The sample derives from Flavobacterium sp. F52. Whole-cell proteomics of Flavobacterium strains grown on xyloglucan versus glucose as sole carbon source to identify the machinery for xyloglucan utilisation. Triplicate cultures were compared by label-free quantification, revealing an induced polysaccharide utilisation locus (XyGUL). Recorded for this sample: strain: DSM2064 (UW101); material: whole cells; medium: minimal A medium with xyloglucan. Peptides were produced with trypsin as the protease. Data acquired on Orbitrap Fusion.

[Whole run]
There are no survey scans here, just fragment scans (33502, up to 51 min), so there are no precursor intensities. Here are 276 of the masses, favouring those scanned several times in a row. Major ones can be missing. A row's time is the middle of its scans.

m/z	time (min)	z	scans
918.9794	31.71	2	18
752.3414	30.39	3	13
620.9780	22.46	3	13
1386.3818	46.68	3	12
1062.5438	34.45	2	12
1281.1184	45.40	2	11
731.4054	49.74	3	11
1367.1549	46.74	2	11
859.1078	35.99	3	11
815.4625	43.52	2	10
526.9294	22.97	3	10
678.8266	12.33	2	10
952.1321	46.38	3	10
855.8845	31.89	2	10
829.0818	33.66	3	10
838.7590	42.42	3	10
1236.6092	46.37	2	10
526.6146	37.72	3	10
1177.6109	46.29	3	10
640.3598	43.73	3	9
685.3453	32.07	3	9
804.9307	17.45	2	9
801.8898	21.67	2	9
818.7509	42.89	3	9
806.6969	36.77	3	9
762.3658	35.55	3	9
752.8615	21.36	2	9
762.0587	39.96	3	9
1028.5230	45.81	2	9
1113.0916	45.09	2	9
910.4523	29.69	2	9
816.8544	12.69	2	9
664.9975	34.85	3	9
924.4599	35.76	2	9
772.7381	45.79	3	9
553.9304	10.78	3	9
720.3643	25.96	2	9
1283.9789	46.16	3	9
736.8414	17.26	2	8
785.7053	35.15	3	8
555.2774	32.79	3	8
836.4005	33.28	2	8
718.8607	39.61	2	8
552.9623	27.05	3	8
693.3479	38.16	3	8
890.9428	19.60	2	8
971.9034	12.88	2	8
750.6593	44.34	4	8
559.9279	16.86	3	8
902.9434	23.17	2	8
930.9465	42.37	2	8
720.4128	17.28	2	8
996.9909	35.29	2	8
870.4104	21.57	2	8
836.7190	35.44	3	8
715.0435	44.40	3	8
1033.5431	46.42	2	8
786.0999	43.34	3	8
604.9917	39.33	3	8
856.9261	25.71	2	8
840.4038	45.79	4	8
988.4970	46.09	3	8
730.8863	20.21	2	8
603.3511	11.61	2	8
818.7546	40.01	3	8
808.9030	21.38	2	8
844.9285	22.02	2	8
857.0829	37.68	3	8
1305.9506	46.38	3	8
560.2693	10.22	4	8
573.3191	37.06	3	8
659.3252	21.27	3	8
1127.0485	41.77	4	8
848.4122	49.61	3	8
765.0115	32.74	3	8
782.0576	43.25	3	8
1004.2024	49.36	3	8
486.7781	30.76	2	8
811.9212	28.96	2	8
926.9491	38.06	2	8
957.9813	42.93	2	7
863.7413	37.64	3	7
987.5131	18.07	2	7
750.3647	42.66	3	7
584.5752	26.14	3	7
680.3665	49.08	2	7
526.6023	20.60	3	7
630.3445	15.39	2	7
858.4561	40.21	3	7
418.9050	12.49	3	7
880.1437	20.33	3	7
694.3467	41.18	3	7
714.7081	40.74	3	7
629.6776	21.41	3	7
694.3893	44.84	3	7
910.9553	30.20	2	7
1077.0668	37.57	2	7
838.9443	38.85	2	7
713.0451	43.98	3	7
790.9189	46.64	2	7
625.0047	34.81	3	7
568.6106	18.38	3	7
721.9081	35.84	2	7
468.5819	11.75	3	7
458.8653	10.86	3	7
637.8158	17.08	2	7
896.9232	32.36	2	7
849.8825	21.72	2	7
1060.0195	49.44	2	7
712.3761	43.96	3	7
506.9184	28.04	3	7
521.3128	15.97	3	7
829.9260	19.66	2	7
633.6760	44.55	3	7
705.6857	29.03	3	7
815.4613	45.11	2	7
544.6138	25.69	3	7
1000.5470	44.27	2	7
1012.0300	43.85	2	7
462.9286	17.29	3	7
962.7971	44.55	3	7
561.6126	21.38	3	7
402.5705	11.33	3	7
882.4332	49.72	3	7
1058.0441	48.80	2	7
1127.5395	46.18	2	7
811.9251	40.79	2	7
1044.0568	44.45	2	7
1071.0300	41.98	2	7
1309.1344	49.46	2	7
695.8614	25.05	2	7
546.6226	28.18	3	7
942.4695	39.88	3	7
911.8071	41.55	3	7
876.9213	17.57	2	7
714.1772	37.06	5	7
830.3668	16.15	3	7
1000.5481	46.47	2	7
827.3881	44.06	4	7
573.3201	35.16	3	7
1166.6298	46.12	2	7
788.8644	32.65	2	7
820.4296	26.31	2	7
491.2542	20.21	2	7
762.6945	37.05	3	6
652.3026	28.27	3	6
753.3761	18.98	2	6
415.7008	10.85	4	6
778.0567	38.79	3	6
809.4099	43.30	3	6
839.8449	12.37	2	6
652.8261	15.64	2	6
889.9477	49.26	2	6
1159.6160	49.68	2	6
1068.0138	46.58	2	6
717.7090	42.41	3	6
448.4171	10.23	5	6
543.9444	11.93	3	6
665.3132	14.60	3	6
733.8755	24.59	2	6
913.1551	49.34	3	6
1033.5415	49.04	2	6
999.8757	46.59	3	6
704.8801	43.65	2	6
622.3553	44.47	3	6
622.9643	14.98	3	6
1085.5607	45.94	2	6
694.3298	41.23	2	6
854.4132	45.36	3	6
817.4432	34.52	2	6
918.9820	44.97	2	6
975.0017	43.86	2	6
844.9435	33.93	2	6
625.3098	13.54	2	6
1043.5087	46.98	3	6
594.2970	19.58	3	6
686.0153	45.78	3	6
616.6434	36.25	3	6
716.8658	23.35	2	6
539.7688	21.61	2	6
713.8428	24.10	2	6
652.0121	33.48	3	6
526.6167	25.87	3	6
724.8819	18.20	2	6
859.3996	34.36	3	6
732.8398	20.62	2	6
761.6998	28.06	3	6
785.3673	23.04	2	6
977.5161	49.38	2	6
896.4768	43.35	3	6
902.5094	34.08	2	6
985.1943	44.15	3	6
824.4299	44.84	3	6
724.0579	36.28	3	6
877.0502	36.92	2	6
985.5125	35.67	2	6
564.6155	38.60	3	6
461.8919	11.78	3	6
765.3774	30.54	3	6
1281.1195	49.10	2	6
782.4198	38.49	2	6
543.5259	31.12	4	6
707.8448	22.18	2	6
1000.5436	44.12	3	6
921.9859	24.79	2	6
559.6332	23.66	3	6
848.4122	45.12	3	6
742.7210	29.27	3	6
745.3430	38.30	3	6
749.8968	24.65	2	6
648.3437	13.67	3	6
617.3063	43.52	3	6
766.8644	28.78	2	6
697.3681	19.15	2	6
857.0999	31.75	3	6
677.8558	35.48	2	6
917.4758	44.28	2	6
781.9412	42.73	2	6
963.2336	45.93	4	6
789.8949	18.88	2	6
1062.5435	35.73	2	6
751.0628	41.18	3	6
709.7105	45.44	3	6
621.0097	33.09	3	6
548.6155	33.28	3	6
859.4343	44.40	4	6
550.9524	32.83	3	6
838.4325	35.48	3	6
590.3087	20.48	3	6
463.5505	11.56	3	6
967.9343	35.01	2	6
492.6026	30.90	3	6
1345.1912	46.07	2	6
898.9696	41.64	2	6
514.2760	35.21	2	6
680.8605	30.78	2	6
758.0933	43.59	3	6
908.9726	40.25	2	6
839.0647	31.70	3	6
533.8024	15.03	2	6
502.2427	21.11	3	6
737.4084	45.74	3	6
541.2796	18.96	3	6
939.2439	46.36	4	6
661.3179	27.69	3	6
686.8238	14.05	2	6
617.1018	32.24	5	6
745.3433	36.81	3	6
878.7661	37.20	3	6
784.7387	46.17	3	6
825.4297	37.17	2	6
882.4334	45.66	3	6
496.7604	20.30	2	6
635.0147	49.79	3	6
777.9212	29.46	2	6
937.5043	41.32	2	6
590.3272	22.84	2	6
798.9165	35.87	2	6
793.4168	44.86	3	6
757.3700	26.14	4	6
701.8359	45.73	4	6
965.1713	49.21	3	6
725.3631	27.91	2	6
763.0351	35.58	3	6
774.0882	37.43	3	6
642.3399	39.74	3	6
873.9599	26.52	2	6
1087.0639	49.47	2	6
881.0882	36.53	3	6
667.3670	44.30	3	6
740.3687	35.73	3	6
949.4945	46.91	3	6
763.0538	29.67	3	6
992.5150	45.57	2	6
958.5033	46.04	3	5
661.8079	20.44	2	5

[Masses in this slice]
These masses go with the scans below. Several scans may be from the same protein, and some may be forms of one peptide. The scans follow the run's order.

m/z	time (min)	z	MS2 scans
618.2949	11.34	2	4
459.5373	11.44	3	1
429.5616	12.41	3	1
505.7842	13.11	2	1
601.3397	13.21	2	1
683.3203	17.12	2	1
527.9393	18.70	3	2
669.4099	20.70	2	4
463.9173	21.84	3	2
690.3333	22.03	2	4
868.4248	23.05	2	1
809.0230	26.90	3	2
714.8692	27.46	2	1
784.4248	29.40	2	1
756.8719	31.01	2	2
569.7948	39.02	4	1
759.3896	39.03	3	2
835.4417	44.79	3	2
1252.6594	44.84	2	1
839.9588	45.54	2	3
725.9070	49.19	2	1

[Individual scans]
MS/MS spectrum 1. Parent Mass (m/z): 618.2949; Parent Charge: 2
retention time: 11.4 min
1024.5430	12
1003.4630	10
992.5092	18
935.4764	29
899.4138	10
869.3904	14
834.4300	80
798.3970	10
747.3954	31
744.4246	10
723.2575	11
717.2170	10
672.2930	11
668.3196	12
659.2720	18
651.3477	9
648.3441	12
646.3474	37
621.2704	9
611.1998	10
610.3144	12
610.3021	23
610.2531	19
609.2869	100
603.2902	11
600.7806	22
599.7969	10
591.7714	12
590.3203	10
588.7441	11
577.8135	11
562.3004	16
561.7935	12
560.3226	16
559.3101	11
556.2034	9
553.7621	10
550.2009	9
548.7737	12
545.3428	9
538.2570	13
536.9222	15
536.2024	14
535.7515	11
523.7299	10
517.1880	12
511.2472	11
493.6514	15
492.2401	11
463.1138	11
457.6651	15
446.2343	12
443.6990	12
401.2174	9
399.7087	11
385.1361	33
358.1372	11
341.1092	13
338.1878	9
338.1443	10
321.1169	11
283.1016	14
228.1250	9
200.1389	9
Peak identities: y2-H2O+ (200.1389), b3-H2O+ (283.1016), b4-NH3+ (385.1361), y4+ (446.2343), y5+ (559.3101), precursor-H2O++ (609.2869), y6+ (646.3474), y7+ (747.3954), y8+ (834.4300), y9+ (935.4764), y10+ (992.5092)
Interpretation: QDGTSTSLNNAK, probability 0.99

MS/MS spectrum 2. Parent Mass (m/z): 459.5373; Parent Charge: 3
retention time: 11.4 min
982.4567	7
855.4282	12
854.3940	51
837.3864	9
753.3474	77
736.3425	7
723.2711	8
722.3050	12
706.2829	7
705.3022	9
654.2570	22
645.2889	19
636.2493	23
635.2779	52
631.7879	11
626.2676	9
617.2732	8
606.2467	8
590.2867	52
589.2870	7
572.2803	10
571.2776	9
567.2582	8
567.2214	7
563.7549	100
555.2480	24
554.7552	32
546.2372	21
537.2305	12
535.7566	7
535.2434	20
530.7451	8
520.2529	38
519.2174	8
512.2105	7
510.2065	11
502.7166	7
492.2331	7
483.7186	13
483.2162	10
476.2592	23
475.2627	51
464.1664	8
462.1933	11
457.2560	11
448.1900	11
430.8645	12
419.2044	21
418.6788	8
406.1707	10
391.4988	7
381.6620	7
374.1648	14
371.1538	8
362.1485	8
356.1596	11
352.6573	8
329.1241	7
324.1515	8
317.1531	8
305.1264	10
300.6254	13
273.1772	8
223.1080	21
Peak identities: a2+ (223.1080), int(GSQT) (374.1648), y4+ (475.2627), y8-NH3++ (483.2162), y9++ (535.2434), y10-H2O++ (554.7552), y10-NH3++ (555.2480), y10++ (563.7549), y5-H2O+ (572.2803), y5+ (590.2867), b6-H2O+ (606.2467), y11++ (645.2889), y6+ (753.3474), y7+ (854.3940), y8+ (982.4567)
Interpretation: SYGSQTYDN[+0.9840]GRK, probability 0.95

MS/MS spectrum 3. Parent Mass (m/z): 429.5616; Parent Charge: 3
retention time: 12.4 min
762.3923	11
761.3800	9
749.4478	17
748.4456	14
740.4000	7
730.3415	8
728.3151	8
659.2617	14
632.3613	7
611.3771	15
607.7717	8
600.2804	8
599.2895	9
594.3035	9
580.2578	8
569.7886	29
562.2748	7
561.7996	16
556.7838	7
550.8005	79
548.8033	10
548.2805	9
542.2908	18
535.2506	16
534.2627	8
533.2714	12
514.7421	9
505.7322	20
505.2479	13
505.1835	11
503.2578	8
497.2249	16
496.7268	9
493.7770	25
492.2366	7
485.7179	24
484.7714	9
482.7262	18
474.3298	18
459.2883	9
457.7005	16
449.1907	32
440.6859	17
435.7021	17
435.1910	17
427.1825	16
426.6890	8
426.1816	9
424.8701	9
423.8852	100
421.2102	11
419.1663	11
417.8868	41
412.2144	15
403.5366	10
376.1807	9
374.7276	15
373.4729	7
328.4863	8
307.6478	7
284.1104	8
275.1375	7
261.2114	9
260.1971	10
Peak identities: y2+ (260.1971), y6++ (374.7276), precursor-NH3+++ (423.8852), b7-NH3++ (449.1907), b7++ (457.7005), y4+ (474.3298), y8-H2O++ (484.7714), y8++ (493.7770), b8-H2O++ (505.2479), b8-NH3++ (505.7322), y9-NH3++ (542.2908), y9++ (550.8005), b9-NH3++ (562.2748), y5+ (611.3771), b5-NH3+ (659.2617), y6+ (748.4456)
Interpretation: WNTHHHTLLK, probability 0.99

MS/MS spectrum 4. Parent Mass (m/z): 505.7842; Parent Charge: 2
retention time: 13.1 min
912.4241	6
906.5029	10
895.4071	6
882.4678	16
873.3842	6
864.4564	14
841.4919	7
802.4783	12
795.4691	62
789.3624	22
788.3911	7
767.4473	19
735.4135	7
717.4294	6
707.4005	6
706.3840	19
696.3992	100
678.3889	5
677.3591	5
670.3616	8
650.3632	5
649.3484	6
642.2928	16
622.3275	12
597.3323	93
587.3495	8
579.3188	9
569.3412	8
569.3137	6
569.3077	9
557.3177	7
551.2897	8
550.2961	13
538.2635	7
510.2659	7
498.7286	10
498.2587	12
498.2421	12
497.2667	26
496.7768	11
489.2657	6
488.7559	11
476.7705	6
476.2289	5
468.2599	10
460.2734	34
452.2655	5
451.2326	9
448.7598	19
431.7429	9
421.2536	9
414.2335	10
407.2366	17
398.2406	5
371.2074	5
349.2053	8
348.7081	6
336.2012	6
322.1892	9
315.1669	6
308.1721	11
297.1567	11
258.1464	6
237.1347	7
Peak identities: int(VH) (237.1347), y2-H2O+ (258.1464), b3-H2O+ (297.1567), int(VHA) (308.1721), b3+ (315.1669), int(VVH) (336.2012), y6++ (348.7081), y7++ (398.2406), int(VVHA) (407.2366), b4+ (414.2335), int(VHAI) (421.2536), y8++ (448.7598), y4+ (460.2734), precursor-H2O++ (496.7768), precursor-NH3++ (497.2667), b5+ (551.2897), y5-H2O+ (579.3188), y5+ (597.3323), b6+ (622.3275), y6-H2O+ (678.3889), y6+ (696.3992), b7+ (735.4135), y7+ (795.4691), b8+ (864.4564)
Interpretation: NTVVHAIEK, probability 0.99

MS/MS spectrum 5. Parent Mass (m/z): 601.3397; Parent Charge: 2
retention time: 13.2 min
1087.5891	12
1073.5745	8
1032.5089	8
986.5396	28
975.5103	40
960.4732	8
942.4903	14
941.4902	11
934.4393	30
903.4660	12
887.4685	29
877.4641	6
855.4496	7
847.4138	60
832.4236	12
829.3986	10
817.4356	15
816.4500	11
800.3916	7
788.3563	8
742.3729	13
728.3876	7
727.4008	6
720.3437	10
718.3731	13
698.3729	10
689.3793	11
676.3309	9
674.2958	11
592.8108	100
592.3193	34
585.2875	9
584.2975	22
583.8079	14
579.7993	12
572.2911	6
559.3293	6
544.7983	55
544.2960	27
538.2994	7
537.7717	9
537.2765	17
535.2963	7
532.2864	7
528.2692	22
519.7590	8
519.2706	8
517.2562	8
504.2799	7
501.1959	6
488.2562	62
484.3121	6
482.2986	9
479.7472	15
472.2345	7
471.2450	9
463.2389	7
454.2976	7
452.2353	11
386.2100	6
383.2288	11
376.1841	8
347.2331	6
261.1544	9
Peak identities: y3+ (347.2331), y8-NH3++ (479.7472), b4+ (484.3121), y8++ (488.2562), int(EQDQ) (501.1959), y9++ (544.7983), y6+ (718.3731), b6+ (727.4008), y7-H2O+ (829.3986), y7+ (847.4138), b7+ (855.4496), y8+ (975.5103)
Interpretation: LLKEQDQISK, probability 0.99

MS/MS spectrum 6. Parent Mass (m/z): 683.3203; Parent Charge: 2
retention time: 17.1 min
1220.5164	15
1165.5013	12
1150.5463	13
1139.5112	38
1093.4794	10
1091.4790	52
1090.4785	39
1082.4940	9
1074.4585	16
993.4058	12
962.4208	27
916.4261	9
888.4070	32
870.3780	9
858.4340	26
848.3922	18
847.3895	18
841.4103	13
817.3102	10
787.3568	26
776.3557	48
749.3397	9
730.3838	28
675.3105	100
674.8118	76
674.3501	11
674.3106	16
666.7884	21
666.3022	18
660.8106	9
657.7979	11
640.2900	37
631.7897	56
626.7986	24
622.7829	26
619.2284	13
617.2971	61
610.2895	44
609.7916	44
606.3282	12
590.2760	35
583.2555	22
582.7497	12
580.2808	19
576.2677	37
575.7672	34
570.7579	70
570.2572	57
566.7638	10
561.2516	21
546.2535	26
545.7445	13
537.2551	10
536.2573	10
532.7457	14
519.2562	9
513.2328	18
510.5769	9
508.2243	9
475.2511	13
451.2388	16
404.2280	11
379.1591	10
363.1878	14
Peak identities: b3+ (404.2280), y4+ (475.2511), b4+ (519.2562), y9++ (545.7445), y5+ (590.2760), y10++ (609.7916), y10++ 13C (610.2895), precursor-NH3++ (674.8118), precursor-NH3++ 13C (675.3105), y6+ (776.3557), y7+ (847.3895), y7+ 13C (848.3922), y8+ (962.4208), b9-NH3+ (1074.4585), y9+ (1090.4785), b9+ (1091.4790)
Interpretation: FKQDAWDEAQK, probability 0.99
Probable co-eluting peptide: NIGGHTFGGYSEK/2 at m/z 683.82, with y3+ (363.1878), b6+ (580.2808), y6+ (640.2900), y7+ (787.3568), y8+ (888.4070), y10+ (1082.4940), y11+ (1139.5112)

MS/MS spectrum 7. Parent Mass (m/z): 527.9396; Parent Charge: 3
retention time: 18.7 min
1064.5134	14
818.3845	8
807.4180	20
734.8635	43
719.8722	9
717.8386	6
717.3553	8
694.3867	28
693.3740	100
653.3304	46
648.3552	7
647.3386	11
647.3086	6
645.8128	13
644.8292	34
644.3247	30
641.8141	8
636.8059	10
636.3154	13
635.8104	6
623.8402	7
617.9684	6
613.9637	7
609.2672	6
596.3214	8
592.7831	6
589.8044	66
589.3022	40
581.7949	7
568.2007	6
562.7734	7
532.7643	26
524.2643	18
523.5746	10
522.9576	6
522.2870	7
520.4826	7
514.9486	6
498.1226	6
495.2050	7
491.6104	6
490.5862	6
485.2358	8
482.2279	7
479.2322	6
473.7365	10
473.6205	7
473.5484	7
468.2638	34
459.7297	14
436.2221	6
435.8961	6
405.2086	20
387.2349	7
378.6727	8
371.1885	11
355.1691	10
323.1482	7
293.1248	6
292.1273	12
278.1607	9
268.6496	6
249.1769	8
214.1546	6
Peak identities: int(YQ) (292.1273), int(QLE) (371.1885), b3+ (405.2086), y8-NH3++ (459.7297), y4+ (468.2638), y9++ (532.7643), y10++ (589.3022), y5+ (596.3214), y11-H2O++ (644.3247), y11-H2O++ 13C (644.8292), b11-H2O++ (645.8128), b5+ (647.3386), y11++ (653.3304), y6+ (693.3740), y12++ (734.8635), y7+ (807.4180), y9+ (1064.5134)
Interpretation: LYQLEQNPQGHVR, probability 0.99

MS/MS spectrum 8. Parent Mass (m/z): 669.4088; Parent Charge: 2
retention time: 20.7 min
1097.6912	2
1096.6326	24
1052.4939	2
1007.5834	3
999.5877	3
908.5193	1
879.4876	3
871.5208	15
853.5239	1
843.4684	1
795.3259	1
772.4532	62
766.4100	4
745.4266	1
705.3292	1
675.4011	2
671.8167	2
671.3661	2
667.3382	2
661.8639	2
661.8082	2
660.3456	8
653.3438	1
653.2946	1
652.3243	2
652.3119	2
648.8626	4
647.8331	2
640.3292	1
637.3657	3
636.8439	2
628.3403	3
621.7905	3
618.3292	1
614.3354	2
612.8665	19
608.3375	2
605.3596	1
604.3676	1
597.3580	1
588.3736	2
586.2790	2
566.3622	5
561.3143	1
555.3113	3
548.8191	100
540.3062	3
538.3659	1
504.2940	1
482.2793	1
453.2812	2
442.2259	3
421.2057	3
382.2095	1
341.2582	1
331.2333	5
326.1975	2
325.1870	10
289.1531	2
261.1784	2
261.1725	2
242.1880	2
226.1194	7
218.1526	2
Peak identities: y2+ (218.1526), int(PQ) (226.1194), b2+ (242.1880), int(PQV) (325.1870), y3+ (331.2333), int(PSSAV) (442.2259), int(KPQV) (453.2812), b10++ (504.2940), a5+ (538.3659), y11-NH3++ (540.3062), y11++ (548.8191), int(PSSAVI) (555.3113), b5+ (566.3622), y6+ (588.3736), y12++ (612.8665), y7+ (675.4011), y8+ (772.4532), y9+ (871.5208), b9+ (908.5193), y10+ (999.5877), b10+ (1007.5834), y11+ (1096.6326)
Interpretation: IKPQVPSSAVIAK, probability 0.99

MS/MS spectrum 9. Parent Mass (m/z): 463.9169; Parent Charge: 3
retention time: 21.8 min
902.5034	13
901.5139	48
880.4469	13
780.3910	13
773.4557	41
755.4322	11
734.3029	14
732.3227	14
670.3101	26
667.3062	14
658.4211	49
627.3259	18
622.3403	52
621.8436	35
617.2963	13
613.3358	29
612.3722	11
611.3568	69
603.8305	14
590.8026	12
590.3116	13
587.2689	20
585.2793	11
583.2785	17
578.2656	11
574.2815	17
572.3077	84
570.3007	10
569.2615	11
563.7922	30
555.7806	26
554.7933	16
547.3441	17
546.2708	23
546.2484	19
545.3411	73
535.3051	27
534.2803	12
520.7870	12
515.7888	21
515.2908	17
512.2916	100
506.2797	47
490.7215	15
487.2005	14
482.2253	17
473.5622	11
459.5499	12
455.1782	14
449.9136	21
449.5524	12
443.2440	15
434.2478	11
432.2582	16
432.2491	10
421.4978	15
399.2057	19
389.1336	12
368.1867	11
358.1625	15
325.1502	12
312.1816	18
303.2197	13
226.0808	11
Peak identities: y2+ (303.2197), y3+ (432.2582), y8-H2O++ (506.2797), y8++ (515.2908), y8++ 13C (515.7888), y4+ (545.3411), y9-NH3++ (563.7922), y9++ (572.3077), y10-NH3++ (613.3358), b5+ (617.2963), y10++ (621.8436), y10++ 13C (622.3403), y5+ (658.4211), b6+ (732.3227), y6-H2O+ (755.4322), y6+ (773.4557), y7+ (901.5139)
Interpretation: FVNQQDILEKR, probability 0.90

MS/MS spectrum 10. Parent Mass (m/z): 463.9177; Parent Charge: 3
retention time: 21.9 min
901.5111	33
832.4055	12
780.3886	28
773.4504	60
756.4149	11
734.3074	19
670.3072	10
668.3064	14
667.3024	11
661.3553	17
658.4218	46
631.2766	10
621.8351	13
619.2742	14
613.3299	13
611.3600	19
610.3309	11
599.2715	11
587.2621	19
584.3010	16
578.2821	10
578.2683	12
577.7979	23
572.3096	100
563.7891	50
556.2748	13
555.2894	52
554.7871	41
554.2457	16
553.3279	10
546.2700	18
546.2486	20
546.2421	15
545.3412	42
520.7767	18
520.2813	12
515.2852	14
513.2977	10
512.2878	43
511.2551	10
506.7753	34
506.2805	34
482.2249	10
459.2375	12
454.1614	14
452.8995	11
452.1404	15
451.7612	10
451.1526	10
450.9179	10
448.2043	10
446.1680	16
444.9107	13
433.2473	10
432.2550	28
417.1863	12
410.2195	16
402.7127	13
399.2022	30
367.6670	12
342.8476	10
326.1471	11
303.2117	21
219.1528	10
Same precursor as scan 9 and at about the same time. Shared peaks include scan 9's y3+, y4+, y5+, y6+, y7+, y8++, y9++ and y10++.
Peak identities: a2+ (219.1528), y2+ (303.2117), y3+ (432.2550), y8-H2O++ (506.2805), y8-NH3++ (506.7753), y8++ (515.2852), y4+ (545.3412), y9-NH3++ (563.7891), y9++ (572.3096), y10-NH3++ (613.3299), y10++ (621.8351), y5+ (658.4218), y6-NH3+ (756.4149), y6+ (773.4504), y7+ (901.5111)
Interpretation: FVNQQDILEKR, probability 0.99

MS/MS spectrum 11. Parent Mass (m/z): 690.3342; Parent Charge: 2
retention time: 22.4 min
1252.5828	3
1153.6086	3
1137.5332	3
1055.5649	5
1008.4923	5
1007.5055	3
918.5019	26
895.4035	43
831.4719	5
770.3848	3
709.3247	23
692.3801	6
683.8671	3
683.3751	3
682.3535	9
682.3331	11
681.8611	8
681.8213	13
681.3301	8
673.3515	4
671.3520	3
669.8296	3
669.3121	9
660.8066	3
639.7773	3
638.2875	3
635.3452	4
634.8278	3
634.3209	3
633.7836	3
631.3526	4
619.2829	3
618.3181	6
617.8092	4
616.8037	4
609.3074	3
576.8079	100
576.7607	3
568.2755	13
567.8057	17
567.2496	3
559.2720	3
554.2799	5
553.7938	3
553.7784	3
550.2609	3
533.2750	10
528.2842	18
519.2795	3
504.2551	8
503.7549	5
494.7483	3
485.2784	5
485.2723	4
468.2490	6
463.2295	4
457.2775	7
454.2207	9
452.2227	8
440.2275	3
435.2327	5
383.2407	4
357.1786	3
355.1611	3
Peak identities: y6++ (355.1611), int(NEI) (357.1786), y3+ (452.2227), a4+ (457.2775), b4-NH3+ (468.2490), b4+ (485.2723), y4+ (567.2496), y5+ (638.2875), b5+ (671.3520), precursor-H2O++ (681.3301), precursor-NH3++ (681.8213), y6+ (709.3247), y7+ (895.4035), y8+ (1008.4923), y9+ (1137.5332)
Interpretation: KNEIWAADNYR, probability 0.99
Probable co-eluting peptide: LDPHSSIFTHVK/2 at m/z 690.86, with y3+ (383.2407), b4+ (463.2295), b5+ (550.2609), y5+ (631.3526), y7+ (831.4719), y8+ (918.5019), y9+ (1055.5649)

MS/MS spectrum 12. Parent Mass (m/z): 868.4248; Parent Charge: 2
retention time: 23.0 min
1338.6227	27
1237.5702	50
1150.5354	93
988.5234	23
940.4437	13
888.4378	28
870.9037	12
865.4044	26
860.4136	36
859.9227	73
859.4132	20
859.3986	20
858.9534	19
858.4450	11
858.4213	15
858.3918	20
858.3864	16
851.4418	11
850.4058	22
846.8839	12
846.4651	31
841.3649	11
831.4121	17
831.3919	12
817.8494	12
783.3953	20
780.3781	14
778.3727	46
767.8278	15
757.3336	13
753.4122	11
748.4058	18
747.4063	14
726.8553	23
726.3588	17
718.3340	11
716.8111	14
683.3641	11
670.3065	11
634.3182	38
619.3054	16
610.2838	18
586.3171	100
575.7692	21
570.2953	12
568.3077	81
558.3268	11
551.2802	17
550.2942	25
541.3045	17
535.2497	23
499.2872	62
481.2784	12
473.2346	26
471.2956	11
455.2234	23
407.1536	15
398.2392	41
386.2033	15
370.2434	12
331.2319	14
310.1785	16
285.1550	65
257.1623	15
Peak identities: a3+ (257.1623), b3+ (285.1550), y2+ (310.1785), a4+ (370.2434), b4+ (398.2392), a5+ (471.2956), b5-H2O+ (481.2784), b5+ (499.2872), y4-NH3+ (535.2497), a6+ (558.3268), b6-H2O+ (568.3077), y10++ (575.7692), b6+ (586.3171), y11-H2O++ (610.2838), b7+ (683.3641), y13++ (726.3588), y13++ 13C (726.8553), y6+ (778.3727), y15-NH3++ (831.4121), precursor-H2O++ (859.4132), precursor-NH3++ (859.9227), y7+ (865.4044), y10+ (1150.5354), y11+ (1237.5702), y12+ (1338.6227)
Interpretation: GNLITSPSTSPENQYK, probability 0.99
Probable co-eluting peptide: KYNEVLVGQNEELAK/2 at m/z 867.45, with y3+ (331.2319), b5+ (634.3182), b6+ (747.4063), y8+ (888.4378)

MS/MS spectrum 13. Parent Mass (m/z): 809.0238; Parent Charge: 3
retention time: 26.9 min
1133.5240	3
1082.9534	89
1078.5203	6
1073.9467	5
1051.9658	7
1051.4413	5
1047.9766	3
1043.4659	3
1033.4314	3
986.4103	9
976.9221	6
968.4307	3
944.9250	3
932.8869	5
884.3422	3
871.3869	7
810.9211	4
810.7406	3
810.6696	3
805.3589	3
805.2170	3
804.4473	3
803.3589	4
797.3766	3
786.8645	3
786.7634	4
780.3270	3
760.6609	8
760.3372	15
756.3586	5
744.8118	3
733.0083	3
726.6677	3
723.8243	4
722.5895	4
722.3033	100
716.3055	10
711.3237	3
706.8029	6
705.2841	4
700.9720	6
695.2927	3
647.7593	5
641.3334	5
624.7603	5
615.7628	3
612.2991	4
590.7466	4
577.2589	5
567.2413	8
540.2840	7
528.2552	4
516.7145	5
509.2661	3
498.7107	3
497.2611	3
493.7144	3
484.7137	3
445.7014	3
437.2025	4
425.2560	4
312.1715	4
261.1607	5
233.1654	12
Peak identities: a2+ (233.1654), b2+ (261.1607), y5-H2O++ (312.1715), y3+ (425.2560), y8-H2O++ (484.7137), y8++ (493.7144), y4+ (540.2840), y9++ (567.2413), int(PDGKVD) (612.2991), y10-H2O++ (615.7628), y10++ (624.7603), y5+ (641.3334), y12-NH3++ (695.2927), b13-H2O++ (711.3237), y19+++ (722.3033), y6+ (756.3586), precursor-NH3+++ (803.3589), y7+ (871.3869), b16-NH3++ (884.3422), y17++ (976.9221), y8+ (986.4103), y19-H2O++ (1073.9467), y19++ (1082.9534)
Interpretation: FLPDGKVDM[+15.9949]ASDFDDDTDIHR, probability 0.99

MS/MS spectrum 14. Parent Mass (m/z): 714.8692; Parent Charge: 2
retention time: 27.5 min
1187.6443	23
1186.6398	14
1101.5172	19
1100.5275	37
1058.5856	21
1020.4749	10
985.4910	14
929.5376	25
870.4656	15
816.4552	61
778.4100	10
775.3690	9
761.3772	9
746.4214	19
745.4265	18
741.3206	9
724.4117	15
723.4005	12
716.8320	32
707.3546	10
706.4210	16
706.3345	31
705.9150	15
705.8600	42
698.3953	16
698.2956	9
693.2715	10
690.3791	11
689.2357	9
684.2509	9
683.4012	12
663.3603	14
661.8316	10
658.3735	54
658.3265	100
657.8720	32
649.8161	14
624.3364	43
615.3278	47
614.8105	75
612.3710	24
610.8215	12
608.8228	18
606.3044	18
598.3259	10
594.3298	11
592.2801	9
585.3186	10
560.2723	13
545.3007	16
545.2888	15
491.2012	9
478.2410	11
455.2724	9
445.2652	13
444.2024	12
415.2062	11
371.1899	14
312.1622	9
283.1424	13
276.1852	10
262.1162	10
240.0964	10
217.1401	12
Peak identities: b10++ (592.2801), y10-NH3++ (606.3044), y10++ (614.8105), y5+ (624.3364), y11-NH3++ (649.8161), y11++ (658.3265), precursor-H2O++ (705.8600), b6+ (706.3345), y6+ (723.4005), y7+ (870.4656), y8+ (985.4910), y9+ (1100.5275)
Interpretation: ISKDDFVSQYVK, probability 0.99
Probable co-eluting peptide: IKQEIASIIEQR/2 at m/z 714.41, with y4+ (545.3007), b5+ (612.3710), b6+ (683.4012), y7+ (816.4552), y8+ (929.5376), y10+ (1186.6398)

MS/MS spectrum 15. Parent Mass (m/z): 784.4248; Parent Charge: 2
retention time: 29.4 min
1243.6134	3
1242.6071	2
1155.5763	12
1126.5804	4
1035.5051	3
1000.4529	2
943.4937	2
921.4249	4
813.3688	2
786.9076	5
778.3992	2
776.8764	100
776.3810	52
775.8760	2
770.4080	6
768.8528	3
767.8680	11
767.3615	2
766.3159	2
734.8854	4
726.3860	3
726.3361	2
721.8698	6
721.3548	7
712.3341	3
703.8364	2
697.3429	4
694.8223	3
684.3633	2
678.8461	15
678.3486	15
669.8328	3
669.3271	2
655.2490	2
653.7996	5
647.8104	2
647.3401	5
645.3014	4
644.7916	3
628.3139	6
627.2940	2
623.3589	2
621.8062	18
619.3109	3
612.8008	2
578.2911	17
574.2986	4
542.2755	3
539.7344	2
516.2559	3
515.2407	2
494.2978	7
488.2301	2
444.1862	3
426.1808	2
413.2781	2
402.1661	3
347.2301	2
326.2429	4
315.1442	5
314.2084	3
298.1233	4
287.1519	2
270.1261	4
Peak identities: int(LIS) (314.2084), b3+ (326.2429), b4+ (413.2781), y10++ (578.2911), y11-H2O++ (612.8008), y11++ (621.8062), y12-NH3++ (669.8328), y12++ (678.3486), y12++ 13C (678.8461), y13++ (734.8854), y8+ (943.4937), y10+ (1155.5763), y11+ (1242.6071), y11+ 13C (1243.6134)
Interpretation: VLISPDGVDNKWPK, probability 0.90
Probable co-eluting peptide: QWENNKFEFTVK/2 at m/z 785.39, with b2+ (315.1442), y3+ (347.2301), b3+ (444.1862), y4+ (494.2978), y6+ (770.4080), y9+ (1126.5804)

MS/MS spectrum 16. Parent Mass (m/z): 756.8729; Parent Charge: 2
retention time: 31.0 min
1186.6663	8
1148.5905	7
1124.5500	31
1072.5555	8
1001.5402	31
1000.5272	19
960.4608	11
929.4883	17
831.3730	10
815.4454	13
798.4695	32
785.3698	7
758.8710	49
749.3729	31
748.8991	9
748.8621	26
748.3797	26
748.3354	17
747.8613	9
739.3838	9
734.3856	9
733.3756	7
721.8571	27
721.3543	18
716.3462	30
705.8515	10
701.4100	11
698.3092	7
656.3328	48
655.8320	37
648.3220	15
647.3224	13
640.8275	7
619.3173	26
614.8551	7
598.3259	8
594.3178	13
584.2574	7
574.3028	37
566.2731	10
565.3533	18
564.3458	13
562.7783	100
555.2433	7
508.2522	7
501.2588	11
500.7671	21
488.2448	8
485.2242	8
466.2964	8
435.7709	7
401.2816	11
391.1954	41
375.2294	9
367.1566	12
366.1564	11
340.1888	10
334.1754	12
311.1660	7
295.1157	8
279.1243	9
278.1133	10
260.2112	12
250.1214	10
Peak identities: y3+ (401.2816), y8++ (500.7671), y4+ (564.3458), y9++ (574.3028), b5+ (584.2574), y10-NH3++ (647.3224), y10++ (655.8320), y10++ 13C (656.3328), y5+ (701.4100), y11++ (721.3543), y11++ 13C (721.8571), precursor-H2O++ (747.8613), y6+ (815.4454), y7+ (929.4883), y8+ (1000.5272)
Interpretation: AMYFANNHYLLR, probability 0.99
Probable co-eluting peptide: NYLPELHAIEC[+57.0215]R/2 at m/z 757.87, with b2+ (278.1133), b3+ (391.1954), b4+ (488.2448), y6+ (785.3698), y9+ (1124.5500)

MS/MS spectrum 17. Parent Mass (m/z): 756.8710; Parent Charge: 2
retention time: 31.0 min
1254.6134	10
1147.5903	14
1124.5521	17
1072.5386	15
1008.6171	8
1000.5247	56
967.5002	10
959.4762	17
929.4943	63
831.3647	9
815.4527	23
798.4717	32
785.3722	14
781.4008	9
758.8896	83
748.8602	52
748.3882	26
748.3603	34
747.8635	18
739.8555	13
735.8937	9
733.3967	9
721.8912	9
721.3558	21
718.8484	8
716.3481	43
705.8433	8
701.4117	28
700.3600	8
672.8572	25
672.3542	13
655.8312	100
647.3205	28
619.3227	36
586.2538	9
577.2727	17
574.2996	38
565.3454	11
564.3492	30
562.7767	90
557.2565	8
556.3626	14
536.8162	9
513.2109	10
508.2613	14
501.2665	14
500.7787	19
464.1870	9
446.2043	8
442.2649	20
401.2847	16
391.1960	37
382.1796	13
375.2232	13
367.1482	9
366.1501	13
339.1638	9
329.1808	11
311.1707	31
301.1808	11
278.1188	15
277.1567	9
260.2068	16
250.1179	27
Same precursor as scan 16 and at about the same time. Shared peaks include that scan's y5+, y6+, y7+, y8+, y8++, y9++, y10++ and y11++.
Peak identities: b3+ (366.1501), y3+ (401.2847), y8++ (500.7787), b4+ (513.2109), y4+ (564.3492), y9++ (574.2996), y10-NH3++ (647.3205), y10++ (655.8312), y5+ (701.4117), y11++ (721.3558), precursor-H2O++ (747.8635), precursor-NH3++ (748.3603), precursor-NH3++ 13C (748.8602), y6+ (815.4527), y7+ (929.4943), y8+ (1000.5247), y9+ (1147.5903)
Interpretation: AMYFANNHYLLR, probability 0.99
Probable co-eluting peptide: NYLPELHAIEC[+57.0215]R/2 at m/z 757.87, with b3+ (391.1960), y4+ (577.2727), y6+ (785.3722), y9+ (1124.5521)

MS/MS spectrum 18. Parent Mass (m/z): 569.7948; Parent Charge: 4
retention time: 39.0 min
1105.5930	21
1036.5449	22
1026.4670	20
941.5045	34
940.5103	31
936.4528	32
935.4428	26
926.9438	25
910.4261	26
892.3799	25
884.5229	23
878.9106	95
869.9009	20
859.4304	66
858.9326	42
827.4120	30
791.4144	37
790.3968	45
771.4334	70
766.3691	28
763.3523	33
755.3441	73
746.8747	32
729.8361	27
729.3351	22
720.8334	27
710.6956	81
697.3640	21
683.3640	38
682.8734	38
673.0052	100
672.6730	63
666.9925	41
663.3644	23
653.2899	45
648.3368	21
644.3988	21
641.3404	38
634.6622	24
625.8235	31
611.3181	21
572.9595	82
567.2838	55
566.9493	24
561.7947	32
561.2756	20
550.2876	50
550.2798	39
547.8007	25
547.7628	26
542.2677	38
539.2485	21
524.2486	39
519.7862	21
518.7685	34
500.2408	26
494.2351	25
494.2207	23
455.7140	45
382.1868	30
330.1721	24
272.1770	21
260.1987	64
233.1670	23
Peak identities: a2+ (233.1670), y2+ (260.1987), y8++ (518.7685), y9-H2O++ (567.2838), y14+++ (572.9595), y10++ (625.8235), b16+++ (634.6622), y5+ (644.3988), y17+++ (672.6730), b17+++ (673.0052), b6+ (697.3640), b18+++ (710.6956), y12++ (746.8747), y13++ (790.3968), y14++ (858.9326), y14++ 13C (859.4304), y8+ (1036.5449)
Interpretation: FIDAIHSELVDNYDRLDLK, probability 0.99

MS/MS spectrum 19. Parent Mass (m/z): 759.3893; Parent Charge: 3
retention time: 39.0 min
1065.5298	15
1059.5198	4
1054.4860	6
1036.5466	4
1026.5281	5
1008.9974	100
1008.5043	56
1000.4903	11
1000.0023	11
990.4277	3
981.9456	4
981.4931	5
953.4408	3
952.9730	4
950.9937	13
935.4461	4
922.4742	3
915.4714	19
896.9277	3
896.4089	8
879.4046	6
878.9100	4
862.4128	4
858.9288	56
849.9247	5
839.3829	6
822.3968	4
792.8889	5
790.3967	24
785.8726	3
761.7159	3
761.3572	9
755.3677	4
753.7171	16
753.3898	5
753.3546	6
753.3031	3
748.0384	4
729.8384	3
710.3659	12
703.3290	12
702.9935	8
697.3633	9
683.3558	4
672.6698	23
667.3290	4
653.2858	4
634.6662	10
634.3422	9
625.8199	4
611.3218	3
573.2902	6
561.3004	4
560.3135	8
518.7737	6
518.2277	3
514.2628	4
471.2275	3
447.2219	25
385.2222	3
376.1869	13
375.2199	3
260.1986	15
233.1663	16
Same neutral mass as scan 18, at another charge and at about the same time. Shared peaks include scan 18's b6+, y2+, y8+, y8++, y10++, y13++, y14++ and y17+++.
Peak identities: a2+ (233.1663), y2+ (260.1986), y3+ (375.2199), b3+ (376.1869), int(DRL) (385.2222), b4+ (447.2219), y8++ (518.7737), b5+ (560.3135), y10++ (625.8199), y17+++ (672.6698), b6+ (697.3633), y18+++ (710.3659), precursor-H2O+++ (753.3898), precursor-NH3+++ (753.7171), y13++ (790.3967), y14-H2O++ (849.9247), y14++ (858.9288), y15++ (915.4714), y16++ (950.9937), y17-NH3++ (1000.0023), b17-NH3++ (1000.4903), y17++ (1008.5043), b17++ (1008.9974), b9+ (1026.5281), y8+ (1036.5466), b18++ (1065.5298)
Interpretation: FIDAIHSELVDNYDRLDLK, probability 0.99

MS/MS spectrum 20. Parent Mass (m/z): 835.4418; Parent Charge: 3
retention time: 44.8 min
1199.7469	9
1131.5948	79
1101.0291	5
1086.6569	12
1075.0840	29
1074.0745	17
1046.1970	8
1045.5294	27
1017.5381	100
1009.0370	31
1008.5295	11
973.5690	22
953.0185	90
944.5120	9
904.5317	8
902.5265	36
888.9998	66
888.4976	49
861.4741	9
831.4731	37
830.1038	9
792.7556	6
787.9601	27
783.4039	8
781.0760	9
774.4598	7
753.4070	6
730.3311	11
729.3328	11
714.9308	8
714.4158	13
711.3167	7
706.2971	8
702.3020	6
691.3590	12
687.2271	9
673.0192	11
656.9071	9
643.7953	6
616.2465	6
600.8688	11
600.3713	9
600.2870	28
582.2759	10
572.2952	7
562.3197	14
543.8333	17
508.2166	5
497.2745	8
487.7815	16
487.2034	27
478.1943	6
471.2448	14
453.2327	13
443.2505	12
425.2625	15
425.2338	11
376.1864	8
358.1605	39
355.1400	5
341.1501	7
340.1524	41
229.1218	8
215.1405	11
Peak identities: a2+ (215.1405), b3-H2O+ (340.1524), b3+ (358.1605), int(FDI) (376.1864), y3+ (425.2625), y8-NH3++ (443.2505), b4-H2O+ (453.2327), b4+ (471.2448), int(ENSF) (478.1943), int(DLEE) (487.2034), y10++ (543.8333), y4+ (562.3197), a5+ (572.2952), b5-H2O+ (582.2759), b5+ (600.2870), y11++ (600.3713), y11++ 13C (600.8688), y12++ (656.9071), b6-H2O+ (711.3167), y13++ (714.4158), b6+ (729.3328), y6+ (774.4598), y14++ (787.9601), y15++ (831.4731), y16++ (888.4976), y16++ 13C (888.9998), y8+ (902.5265), y17-NH3++ (944.5120), y17++ (953.0185), y9+ (973.5690), y18-H2O++ (1008.5295), y18-NH3++ (1009.0370), y18++ (1017.5381), y19++ (1074.0745), y10+ (1086.6569), y20++ (1131.5948), y11+ (1199.7469)
Interpretation: EIDLEENSFDIILAGAVLHHLR, probability 0.99

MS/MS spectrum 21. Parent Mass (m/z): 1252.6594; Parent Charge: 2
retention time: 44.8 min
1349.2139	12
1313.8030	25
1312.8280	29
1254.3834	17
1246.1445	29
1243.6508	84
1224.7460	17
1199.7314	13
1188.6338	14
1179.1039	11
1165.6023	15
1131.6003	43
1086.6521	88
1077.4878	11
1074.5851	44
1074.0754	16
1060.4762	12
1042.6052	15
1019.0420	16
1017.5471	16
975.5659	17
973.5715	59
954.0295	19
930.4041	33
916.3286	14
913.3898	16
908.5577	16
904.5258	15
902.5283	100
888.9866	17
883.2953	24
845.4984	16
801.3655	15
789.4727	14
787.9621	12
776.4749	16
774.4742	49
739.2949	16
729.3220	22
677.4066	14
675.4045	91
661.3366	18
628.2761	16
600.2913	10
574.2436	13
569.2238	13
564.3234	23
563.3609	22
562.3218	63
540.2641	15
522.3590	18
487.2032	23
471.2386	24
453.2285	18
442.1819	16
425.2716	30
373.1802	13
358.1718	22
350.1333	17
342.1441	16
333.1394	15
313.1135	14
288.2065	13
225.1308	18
The same neutral mass as scan 20, at another charge and at about the same time. Recurring here: that scan's y8+, y9+, y10+, y11+, y14++, y18++, y19++ and y20++.
Peak identities: y2+ (288.2065), int(SFD) (350.1333), b4-H2O+ (453.2285), b4+ (471.2386), int(DLEE) (487.2032), y4+ (562.3218), b5+ (600.2913), y5+ (675.4045), b6+ (729.3220), y6+ (774.4742), y14++ (787.9621), y7+ (845.4984), y8+ (902.5283), b8-NH3+ (913.3898), b8+ (930.4041), y9+ (973.5715), y18++ (1017.5471), y19++ (1074.0754), b9+ (1077.4878), y10+ (1086.6521), y20++ (1131.6003), b21++ (1165.6023), y11+ (1199.7314), precursor-H2O++ (1243.6508), y12+ (1312.8280)
Interpretation: EIDLEENSFDIILAGAVLHHLR, probability 0.99

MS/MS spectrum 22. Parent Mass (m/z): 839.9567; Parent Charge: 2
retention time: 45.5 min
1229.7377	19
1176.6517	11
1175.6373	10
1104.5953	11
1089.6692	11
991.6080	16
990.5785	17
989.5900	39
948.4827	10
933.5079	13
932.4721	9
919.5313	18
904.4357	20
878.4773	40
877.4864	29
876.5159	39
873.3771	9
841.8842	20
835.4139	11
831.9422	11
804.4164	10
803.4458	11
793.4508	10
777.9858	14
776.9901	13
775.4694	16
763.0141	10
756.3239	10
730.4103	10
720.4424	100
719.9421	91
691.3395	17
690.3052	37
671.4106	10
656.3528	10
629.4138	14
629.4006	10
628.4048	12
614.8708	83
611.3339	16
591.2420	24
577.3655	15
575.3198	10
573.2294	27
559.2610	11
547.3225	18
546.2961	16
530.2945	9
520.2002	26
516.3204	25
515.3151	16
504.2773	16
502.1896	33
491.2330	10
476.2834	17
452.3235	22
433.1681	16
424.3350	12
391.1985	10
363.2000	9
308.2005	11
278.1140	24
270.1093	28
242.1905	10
Peak identities: b3+ (278.1140), b4+ (391.1985), b5+ (504.2773), y5+ (516.3204), a6+ (547.3225), b6+ (575.3198), y7+ (730.4103), y8+ (877.4864), b9-NH3+ (932.4721), y9+ (990.5785), y10+ (1104.5953), y11+ (1175.6373)
Interpretation: GYGLIANIFVDAINAK, probability 0.90

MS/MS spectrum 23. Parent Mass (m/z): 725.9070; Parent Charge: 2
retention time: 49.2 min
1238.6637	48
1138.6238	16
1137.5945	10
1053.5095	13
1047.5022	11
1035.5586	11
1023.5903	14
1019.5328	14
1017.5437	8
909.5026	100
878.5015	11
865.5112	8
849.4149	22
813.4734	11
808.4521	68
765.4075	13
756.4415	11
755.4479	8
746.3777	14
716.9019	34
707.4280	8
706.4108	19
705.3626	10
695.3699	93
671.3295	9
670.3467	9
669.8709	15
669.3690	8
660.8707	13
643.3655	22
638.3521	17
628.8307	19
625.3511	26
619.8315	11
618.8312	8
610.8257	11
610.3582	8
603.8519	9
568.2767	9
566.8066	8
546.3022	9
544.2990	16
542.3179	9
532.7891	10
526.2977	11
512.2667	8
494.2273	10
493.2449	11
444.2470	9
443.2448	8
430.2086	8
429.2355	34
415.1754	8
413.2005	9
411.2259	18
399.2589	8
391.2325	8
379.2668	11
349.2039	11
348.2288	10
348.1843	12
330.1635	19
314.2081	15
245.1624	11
Peak identities: b3+ (314.2081), int(TDL) (330.1635), y6++ (348.1843), b4-H2O+ (411.2259), b4+ (429.2355), b5+ (542.3179), y11-H2O++ (610.8257), y11++ (619.8315), b6-H2O+ (625.3511), y5+ (638.3521), b6+ (643.3655), y12++ (669.3690), y6+ (695.3699), precursor-H2O++ (716.9019), b7+ (756.4415), y7+ (808.4521), b8+ (813.4734), y8+ (909.5026), y10+ (1137.5945), y11+ (1238.6637)
Interpretation: LVTDLTLGYQLSK, probability 0.99

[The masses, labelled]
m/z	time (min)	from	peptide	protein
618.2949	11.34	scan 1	QDGTSTSLNNAK	-
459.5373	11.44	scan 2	SYGSQTYDN[+0.9840]GRK	-
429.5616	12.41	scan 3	WNTHHHTLLK	-
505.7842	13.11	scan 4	NTVVHAIEK	Response regulator receiver protein (A0A444VUT3)
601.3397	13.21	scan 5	LLKEQDQISK	-
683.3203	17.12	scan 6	FKQDAWDEAQK	-
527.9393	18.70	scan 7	LYQLEQNPQGHVR	-
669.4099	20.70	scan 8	IKPQVPSSAVIAK	-
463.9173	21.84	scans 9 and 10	FVNQQDILEKR	-
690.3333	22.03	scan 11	KNEIWAADNYR	Response regulator receiver protein (A0A444VUT3)
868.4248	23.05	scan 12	GNLITSPSTSPENQYK	-
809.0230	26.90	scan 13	FLPDGKVDM[+15.9949]ASDFDDDTDIHR	-
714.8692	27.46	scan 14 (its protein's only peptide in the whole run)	ISKDDFVSQYVK	Transcription factor jumonji domain-containing protein (A0A444W0U0) (rests on one peptide)
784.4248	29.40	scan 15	VLISPDGVDNKWPK	-
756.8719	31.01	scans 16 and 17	AMYFANNHYLLR	Response regulator receiver protein (A0A444VUT3)
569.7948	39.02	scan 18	FIDAIHSELVDNYDRLDLK	-
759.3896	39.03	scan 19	FIDAIHSELVDNYDRLDLK	-
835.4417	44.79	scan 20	EIDLEENSFDIILAGAVLHHLR	-
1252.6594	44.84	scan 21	EIDLEENSFDIILAGAVLHHLR	-
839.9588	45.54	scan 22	GYGLIANIFVDAINAK	-
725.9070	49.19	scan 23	LVTDLTLGYQLSK	-

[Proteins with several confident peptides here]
- Scans 4, 11, 16 and 17: 3 peptides of Response regulator receiver protein (NU08_3898, A0A444VUT3, Flavobacterium anhuiense). These scans cover residues 51-62, 200-208 and 452-462 of its 914 residues.